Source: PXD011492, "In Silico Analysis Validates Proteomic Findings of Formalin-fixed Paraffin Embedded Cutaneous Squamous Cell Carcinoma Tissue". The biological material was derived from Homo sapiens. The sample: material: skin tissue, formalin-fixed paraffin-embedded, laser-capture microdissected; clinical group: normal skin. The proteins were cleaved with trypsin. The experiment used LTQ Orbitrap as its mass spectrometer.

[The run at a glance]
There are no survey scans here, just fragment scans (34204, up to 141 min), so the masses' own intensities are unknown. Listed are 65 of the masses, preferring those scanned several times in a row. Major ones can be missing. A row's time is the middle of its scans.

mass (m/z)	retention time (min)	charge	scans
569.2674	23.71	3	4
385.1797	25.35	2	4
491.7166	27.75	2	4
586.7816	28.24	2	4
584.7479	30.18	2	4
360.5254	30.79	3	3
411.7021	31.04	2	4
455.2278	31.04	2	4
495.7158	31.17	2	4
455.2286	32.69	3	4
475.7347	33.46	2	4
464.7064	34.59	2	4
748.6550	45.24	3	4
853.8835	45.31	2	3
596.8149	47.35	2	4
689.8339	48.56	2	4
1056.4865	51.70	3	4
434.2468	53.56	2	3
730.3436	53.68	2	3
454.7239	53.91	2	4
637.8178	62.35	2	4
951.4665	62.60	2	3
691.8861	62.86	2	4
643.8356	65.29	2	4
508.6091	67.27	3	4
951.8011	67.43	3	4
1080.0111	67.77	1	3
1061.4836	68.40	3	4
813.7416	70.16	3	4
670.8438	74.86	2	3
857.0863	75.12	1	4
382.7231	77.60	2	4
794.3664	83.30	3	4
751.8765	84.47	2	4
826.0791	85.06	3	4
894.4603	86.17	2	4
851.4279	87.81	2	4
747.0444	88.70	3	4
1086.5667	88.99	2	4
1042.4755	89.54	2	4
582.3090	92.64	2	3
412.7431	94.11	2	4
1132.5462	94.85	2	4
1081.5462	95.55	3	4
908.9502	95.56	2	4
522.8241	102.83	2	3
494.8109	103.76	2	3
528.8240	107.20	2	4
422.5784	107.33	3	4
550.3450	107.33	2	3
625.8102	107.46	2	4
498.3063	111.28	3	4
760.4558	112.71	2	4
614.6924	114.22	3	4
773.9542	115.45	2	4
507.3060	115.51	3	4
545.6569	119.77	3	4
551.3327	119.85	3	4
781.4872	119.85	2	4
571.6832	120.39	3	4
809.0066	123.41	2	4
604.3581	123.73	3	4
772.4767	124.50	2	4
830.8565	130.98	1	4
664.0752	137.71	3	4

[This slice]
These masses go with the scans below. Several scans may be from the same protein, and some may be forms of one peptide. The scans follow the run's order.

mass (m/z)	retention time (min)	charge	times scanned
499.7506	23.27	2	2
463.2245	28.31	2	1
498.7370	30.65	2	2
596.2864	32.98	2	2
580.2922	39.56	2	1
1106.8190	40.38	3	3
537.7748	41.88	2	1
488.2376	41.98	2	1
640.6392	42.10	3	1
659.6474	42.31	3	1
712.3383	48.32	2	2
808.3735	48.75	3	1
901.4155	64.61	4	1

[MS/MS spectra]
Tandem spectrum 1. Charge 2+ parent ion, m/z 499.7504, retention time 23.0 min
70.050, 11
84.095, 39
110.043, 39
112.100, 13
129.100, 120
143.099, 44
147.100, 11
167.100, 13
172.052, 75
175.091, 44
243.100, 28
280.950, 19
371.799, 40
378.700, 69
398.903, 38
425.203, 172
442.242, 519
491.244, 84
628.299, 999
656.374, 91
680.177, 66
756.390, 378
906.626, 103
Interpreted peaks:
ion	m/z
int EP[Oxidation]	243.100
y7(2+)	378.700
y4	442.242
parent-NH3(2+)	491.244
y6	628.299
y7	756.390
Matches: {"NGAKGEP[Oxidation]GPR": "35%"}
Source protein: Collagen alpha-1(III) chain (COL3A1, P02461), if the peptide is right

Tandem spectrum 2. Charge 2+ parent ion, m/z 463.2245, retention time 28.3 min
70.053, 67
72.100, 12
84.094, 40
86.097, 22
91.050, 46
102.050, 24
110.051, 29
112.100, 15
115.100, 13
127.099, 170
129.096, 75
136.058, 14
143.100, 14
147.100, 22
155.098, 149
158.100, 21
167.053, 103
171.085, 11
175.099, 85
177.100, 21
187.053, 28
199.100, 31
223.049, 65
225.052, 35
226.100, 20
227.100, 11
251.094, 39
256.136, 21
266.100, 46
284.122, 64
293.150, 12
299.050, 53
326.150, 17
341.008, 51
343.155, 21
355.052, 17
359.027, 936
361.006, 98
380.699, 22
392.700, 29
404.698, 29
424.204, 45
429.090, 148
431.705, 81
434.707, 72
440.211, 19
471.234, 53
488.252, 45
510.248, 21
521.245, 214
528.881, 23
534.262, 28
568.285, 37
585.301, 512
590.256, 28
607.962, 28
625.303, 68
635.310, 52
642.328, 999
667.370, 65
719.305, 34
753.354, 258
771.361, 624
Interpreted peaks:
ion	m/z
int PE	227.100
b3	284.122
y5(2+)	293.150
y8(2+)	434.707
y4-NH3	471.234
y4	488.252
y5-NH3	568.285
y5	585.301
y6-NH3	625.303
y6	642.328
y7-H2O	753.354
y7	771.361
Matches: {"GPEGPQGQR": "99%"}
Source protein: Collagen alpha-2(V) chain (COL5A2, P05997)

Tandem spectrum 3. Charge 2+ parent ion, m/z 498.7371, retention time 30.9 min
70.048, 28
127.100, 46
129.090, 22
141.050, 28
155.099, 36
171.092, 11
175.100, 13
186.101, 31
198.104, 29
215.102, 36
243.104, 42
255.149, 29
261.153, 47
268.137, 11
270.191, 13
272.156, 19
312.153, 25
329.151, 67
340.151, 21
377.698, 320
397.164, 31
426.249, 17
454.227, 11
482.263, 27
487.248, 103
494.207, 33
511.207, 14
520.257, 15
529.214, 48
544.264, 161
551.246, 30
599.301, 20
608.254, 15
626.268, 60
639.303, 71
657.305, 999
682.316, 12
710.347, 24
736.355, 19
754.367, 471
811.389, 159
Interpreted peaks:
ion	m/z
b4	243.104
y3	261.153
y5	487.248
int P[Oxidation]GPEGG	511.207
y6	544.264
int PP[Oxidation]GPEG	551.246
y7-H2O	639.303
y8-H2O	736.355
y8	754.367
y9	811.389
Matches: {"GGAGPP[Oxidation]GPEGGK": "40%"}
Source protein: Collagen alpha-1(III) chain (COL3A1, P02461), if the peptide is right

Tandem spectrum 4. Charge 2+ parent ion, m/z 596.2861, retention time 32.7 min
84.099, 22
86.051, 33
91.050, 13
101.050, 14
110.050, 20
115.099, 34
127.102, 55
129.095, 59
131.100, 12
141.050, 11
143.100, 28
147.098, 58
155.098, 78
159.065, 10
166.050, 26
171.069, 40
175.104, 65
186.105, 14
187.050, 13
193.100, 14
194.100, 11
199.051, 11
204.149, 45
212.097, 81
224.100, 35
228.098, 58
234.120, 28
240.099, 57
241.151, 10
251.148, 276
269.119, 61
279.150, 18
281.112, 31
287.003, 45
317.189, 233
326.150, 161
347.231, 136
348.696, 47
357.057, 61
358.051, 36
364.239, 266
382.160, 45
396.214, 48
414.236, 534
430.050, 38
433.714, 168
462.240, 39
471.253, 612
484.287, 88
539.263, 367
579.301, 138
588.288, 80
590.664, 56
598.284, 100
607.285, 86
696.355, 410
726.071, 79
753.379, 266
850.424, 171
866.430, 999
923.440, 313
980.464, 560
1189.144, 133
Interpreted peaks:
ion	m/z
b3	212.097
b4	269.119
b5	326.150
y4	414.236
y9(2+)	433.714
y10(2+)	462.240
y5	471.253
y12(2+)	539.263
y7	696.355
y8	753.379
y9	866.430
y10	923.440
y11	980.464
Matches: {"GGPGGP[Oxidation]GPQGPP[Oxidation]GK": "70%"}
Source protein: Collagen alpha-1(III) chain (COL3A1, P02461), if the peptide is right

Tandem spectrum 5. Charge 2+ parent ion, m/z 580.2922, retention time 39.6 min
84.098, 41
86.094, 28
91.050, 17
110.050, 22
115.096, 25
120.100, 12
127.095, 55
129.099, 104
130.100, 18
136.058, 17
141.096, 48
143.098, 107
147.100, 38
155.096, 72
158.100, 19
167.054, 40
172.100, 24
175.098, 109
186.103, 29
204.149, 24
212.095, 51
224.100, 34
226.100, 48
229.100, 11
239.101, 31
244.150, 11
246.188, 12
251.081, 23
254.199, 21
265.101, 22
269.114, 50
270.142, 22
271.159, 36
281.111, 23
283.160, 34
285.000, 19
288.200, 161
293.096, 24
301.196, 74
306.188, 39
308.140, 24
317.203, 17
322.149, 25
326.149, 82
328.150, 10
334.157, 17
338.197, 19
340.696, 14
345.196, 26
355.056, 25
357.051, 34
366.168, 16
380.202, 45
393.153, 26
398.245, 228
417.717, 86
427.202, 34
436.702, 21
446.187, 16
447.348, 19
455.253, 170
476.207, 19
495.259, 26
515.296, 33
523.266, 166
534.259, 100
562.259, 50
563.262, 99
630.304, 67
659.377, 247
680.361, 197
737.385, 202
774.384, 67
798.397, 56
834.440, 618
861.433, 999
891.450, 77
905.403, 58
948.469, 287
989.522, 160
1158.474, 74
Interpreted peaks:
ion	m/z
b5-H2O	308.140
b5	326.149
y7(2+)	340.696
y4	398.245
y9(2+)	417.717
y5	455.253
y12(2+)	523.266
int PGPQGP	534.259
y7	680.361
y8	737.385
y9	834.440
y10	891.450
y11	948.469
Matches: {"GGPGGPGPQGPPGK": "90%"}
Source protein: Collagen alpha-1(III) chain (COL3A1, P02461)

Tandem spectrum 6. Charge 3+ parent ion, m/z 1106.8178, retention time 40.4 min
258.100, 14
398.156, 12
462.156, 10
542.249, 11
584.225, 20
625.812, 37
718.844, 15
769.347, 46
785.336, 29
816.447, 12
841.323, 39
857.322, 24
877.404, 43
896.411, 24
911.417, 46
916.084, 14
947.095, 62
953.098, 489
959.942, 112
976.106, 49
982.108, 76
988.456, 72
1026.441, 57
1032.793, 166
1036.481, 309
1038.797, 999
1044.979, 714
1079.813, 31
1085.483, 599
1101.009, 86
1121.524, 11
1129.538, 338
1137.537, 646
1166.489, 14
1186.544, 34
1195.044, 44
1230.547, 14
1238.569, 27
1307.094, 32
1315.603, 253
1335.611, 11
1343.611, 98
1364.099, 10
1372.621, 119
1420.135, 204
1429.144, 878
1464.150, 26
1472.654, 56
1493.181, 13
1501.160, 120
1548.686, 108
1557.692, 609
Interpreted peaks:
ion	m/z
b5	462.156
int PGSDGK	542.249
y13(2+)	625.812
y15(2+)	718.844
y19(2+)	911.417
y20(2+)	959.942
y21(2+)	988.456
y34(3+)	1038.797
y22(2+)	1044.979
parent-CH4SO(3+)	1085.483
y24(2+)	1137.537
b14-CH4SO	1166.489
y25-NH3(2+)	1186.544
y25(2+)	1195.044
y26(2+)	1238.569
y28-NH3(2+)	1307.094
y28(2+)	1315.603
y29-NH3(2+)	1335.611
y30-NH3(2+)	1364.099
y30(2+)	1372.621
y31-H2O(2+)	1420.135
y31(2+)	1429.144
y32-NH3(2+)	1464.150
y32(2+)	1472.654
y33(2+)	1501.160
y34-H2O(2+)	1548.686
y34(2+)	1557.692
Matches: {"GM[Oxidation]P[Oxidation]GSP[Oxidation]GGPGSDGKP[Oxidation]GPP[Oxidation]GSQGESGRP[Oxidation]GPP[Oxidation]GPSGPR": "30%"}
Source protein: Collagen alpha-1(III) chain (COL3A1, P02461), if the peptide is right

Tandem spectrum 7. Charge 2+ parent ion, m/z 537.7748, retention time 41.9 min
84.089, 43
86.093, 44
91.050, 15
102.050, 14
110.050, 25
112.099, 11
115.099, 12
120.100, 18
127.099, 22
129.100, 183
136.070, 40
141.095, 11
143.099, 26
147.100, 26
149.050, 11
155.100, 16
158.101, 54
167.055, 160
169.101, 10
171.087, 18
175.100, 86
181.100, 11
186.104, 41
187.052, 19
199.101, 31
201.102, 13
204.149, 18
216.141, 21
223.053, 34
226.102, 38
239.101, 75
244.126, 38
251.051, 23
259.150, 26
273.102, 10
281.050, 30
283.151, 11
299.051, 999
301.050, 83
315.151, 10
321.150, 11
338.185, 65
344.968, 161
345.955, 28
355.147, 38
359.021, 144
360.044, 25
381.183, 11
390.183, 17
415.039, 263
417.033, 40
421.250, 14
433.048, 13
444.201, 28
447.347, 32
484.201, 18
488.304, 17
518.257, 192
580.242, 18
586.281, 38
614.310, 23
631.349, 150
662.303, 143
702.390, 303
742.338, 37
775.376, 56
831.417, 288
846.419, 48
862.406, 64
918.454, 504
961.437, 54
Interpreted peaks:
ion	m/z
L/I immonium	86.093
a1	129.100
b2	244.126
b4	444.201
y5	518.257
b6	614.310
y6	631.349
y7	702.390
y8	831.417
y9	918.454
Matches: {"[Carbamidomethyl]-VSEALGQGTR": "90%"}
Source protein: Dermokine (DMKN, Q6E0U4)

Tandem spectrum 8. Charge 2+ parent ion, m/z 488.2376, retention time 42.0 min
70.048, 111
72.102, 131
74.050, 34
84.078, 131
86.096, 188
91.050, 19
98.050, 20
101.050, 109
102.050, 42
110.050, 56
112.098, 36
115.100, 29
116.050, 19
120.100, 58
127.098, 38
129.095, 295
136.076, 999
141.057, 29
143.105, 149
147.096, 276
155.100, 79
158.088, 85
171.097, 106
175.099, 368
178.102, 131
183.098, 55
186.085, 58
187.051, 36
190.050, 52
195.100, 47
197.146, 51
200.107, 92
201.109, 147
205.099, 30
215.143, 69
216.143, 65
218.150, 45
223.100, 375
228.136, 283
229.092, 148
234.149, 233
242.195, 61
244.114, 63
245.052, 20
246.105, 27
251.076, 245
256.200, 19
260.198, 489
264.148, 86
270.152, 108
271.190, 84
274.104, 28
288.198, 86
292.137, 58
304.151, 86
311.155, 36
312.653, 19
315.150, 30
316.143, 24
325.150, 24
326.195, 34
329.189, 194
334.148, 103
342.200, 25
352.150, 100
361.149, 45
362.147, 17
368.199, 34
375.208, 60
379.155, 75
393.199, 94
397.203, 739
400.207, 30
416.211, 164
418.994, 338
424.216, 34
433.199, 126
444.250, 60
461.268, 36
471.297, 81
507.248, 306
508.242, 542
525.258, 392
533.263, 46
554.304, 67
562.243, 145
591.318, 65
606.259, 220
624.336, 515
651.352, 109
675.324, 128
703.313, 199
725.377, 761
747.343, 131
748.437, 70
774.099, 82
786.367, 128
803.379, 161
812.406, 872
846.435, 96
Interpreted peaks:
ion	m/z
Y immonium	136.076
y2	234.149
y5-NH3(2+)	304.151
b3	352.150
y3	397.203
int STVQ	416.211
b4-H2O	433.199
y4-H2O	507.248
y4-NH3	508.242
y4	525.258
b5-NH3	562.243
y5	624.336
y6	725.377
y7	812.406
Matches: {"YSTVQYSK": "99%"}
Source protein: Desmoglein-1 (DSG1, Q02413)

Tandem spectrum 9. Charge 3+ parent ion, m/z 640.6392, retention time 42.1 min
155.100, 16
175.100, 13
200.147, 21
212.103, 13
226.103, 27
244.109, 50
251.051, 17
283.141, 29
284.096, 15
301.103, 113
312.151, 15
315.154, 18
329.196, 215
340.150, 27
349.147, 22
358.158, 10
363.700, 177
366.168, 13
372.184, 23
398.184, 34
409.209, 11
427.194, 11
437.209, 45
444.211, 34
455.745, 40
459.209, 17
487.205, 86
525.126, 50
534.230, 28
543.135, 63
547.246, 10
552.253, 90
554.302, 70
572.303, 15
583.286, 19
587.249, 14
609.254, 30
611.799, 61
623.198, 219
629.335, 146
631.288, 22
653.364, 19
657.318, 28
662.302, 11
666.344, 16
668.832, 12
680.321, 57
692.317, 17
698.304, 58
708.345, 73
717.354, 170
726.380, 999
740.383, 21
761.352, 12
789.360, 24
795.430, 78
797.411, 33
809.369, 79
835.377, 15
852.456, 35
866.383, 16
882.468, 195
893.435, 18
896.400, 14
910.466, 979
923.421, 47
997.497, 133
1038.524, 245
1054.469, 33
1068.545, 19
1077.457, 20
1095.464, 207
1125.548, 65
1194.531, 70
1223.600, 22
Interpreted peaks:
ion	m/z
int PGG	212.103
b5(2+)	244.109
b3-H2O	283.141
y3	329.196
y7(2+)	363.700
b9(2+)	398.184
y4-NH3	427.194
int PGGPGA	437.209
y4	444.211
b5	487.205
y5-H2O	554.302
y5	572.303
y13(2+)	611.799
y6	629.335
y15(2+)	668.832
b8	698.304
y16-H2O(2+)	708.345
y16(2+)	717.354
y7	726.380
y9	882.468
b11	923.421
y10	997.497
y11	1068.545
b13-H2O	1077.457
b13	1095.464
y12	1125.548
b14	1194.531
Matches: {"GDKGEPGGPGADGVPGKDGPR": "99%"}
Source protein: Collagen alpha-1(III) chain (COL3A1, P02461)

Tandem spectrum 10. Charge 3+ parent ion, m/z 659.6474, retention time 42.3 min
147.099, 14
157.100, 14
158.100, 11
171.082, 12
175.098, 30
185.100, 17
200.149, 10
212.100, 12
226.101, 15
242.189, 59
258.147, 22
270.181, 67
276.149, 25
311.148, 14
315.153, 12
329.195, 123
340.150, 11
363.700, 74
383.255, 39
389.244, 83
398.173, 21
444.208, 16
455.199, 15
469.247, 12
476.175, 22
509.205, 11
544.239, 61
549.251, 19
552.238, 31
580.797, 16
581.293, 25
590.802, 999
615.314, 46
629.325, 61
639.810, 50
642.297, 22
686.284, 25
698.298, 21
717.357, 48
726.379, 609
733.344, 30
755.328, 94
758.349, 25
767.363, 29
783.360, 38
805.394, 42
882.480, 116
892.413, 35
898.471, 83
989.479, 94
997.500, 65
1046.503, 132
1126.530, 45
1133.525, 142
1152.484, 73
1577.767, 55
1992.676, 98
Interpreted peaks:
ion	m/z
int PGG	212.100
y3	329.195
y7(2+)	363.700
b4-NH3	398.173
b10(2+)	455.199
b5	544.239
y6	629.325
b7	698.298
y16(2+)	717.357
y7	726.379
b8	755.328
b17-H2O(2+)	758.349
b17(2+)	767.363
y9	882.480
y10	997.500
b13	1152.484
Matches: {"[Carbamidomethyl]-GDKGEPGGPGADGVPGKDGPR": "45%", "GD[Carbamidomethyl]KGEPGGPGADGVPGKDGPR": "5%", "GDK[Carbamidomethyl]GEPGGPGADGVPGKDGPR": "5%", "GDKGE[Carbamidomethyl]PGGPGADGVPGKDGPR": "5%"}
Source protein: Collagen alpha-1(III) chain (COL3A1, P02461), if the peptide is right

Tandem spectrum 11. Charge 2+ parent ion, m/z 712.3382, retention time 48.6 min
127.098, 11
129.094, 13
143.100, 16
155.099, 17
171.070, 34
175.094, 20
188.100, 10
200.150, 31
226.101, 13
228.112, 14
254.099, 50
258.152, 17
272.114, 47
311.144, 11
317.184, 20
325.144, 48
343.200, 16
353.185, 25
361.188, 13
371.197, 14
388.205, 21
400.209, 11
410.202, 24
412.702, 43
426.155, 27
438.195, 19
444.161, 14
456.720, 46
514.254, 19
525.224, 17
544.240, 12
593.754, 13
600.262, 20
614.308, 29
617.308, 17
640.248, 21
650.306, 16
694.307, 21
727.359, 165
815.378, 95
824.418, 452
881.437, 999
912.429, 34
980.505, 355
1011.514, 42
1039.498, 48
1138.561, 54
Interpreted peaks:
ion	m/z
b5-H2O	426.155
b6-H2O	525.224
b7	600.262
y13-H2O(2+)	617.308
y7	727.359
y8	824.418
y9	881.437
y10	980.505
Matches: {"GDP[Oxidation]GTVGPP[Oxidation]GPVGER": "40%"}
Source protein: Collagen alpha-2(V) chain (COL5A2, P05997), if the peptide is right

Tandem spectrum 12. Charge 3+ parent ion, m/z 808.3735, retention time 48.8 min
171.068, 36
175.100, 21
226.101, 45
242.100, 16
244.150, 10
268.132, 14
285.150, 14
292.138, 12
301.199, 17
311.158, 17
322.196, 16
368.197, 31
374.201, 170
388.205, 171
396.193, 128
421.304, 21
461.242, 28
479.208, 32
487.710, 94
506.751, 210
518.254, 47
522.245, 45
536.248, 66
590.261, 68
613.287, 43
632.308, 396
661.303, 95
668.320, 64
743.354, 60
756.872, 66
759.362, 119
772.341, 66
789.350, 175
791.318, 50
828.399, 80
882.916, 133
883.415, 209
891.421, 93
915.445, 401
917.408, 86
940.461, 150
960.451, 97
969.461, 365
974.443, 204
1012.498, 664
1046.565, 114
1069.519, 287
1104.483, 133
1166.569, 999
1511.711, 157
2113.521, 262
Interpreted peaks:
ion	m/z
y4	374.201
b11-H2O(2+)	479.208
y11(2+)	506.751
y6	518.254
int P[Oxidation]GPQGH	590.261
y14(2+)	632.308
y10	915.445
y11	1012.498
y12	1069.519
y13	1166.569
Matches: {"GEP[Oxidation]GPQGHAGAQGPPGPP[Oxidation]GINGSP[Oxidation]GGK": "30%"}
Source protein: Collagen alpha-1(III) chain (COL3A1, P02461), if the peptide is right

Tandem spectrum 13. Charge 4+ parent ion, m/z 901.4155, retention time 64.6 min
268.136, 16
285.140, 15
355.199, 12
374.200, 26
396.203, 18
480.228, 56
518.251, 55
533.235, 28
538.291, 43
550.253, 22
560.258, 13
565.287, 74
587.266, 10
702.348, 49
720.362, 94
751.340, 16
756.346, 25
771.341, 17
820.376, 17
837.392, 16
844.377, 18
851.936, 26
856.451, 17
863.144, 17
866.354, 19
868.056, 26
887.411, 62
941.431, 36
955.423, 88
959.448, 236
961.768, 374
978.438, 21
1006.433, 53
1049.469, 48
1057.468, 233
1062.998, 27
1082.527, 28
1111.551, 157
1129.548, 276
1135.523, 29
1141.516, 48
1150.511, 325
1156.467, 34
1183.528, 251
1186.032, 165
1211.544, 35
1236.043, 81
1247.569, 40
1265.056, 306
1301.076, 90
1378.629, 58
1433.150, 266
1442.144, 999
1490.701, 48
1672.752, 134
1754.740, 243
Interpreted peaks:
ion	m/z
y4	374.200
y10(2+)	480.228
y6	518.251
b6-NH3	533.235
b6	550.253
y12(2+)	565.287
b8-H2O	702.348
b8	720.362
y16(2+)	751.340
y10-H2O	941.431
y10	959.448
y31(3+)	961.768
y22(2+)	1057.468
y12-H2O	1111.551
y12	1129.548
y24(2+)	1150.511
y25(2+)	1186.032
y27(2+)	1265.056
y31-H2O(2+)	1433.150
y31(2+)	1442.144
y18	1672.752
Matches: {"GPP[Oxidation]GPQGLP[Oxidation]GLAGTAGEP[Oxidation]GRDGNP[Oxidation]GSDGLP[Oxidation]GRDGSP[Oxidation]GGK": "35%"}
Source protein: Collagen alpha-1(III) chain (COL3A1, P02461), if the peptide is right

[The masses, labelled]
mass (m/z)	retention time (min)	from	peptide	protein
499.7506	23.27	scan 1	NGAKGEP[Oxidation]GPR (only a guess)	COL3A1, if the peptide is right
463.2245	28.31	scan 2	GPEGPQGQR	COL5A2
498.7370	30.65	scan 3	GGAGPP[Oxidation]GPEGGK (only a guess)	COL3A1, if the peptide is right
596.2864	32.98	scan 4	GGPGGP[Oxidation]GPQGPP[Oxidation]GK (uncertain)	COL3A1, if the peptide is right
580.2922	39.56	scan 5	GGPGGPGPQGPPGK	COL3A1
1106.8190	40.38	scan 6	GM[Oxidation]P[Oxidation]GSP[Oxidation]GGPGSDGKP[Oxidation]GPP[Oxidation]GSQGESGRP[Oxidation]GPP[Oxidation]GPSGPR (only a guess)	COL3A1, if the peptide is right
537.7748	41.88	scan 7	[Carbamidomethyl]-VSEALGQGTR	DMKN
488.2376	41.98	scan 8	YSTVQYSK	DSG1
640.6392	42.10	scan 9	GDKGEPGGPGADGVPGKDGPR	COL3A1
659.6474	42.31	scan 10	[Carbamidomethyl]-GDKGEPGGPGADGVPGKDGPR (only a guess)	COL3A1, if the peptide is right
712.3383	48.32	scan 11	GDP[Oxidation]GTVGPP[Oxidation]GPVGER (only a guess)	COL5A2, if the peptide is right
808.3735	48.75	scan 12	GEP[Oxidation]GPQGHAGAQGPPGPP[Oxidation]GINGSP[Oxidation]GGK (only a guess)	COL3A1, if the peptide is right
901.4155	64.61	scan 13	GPP[Oxidation]GPQGLP[Oxidation]GLAGTAGEP[Oxidation]GRDGNP[Oxidation]GSDGLP[Oxidation]GRDGSP[Oxidation]GGK (only a guess)	COL3A1, if the peptide is right

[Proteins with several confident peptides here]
- Scans 5 and 9: 2 peptides of Collagen alpha-1(III) chain (COL3A1, P02461). These scans cover residues 597-610 and 741-761 of its 1466 residues. Scans 1, 3, 4, 6, 10, 12 and 13 may belong here too.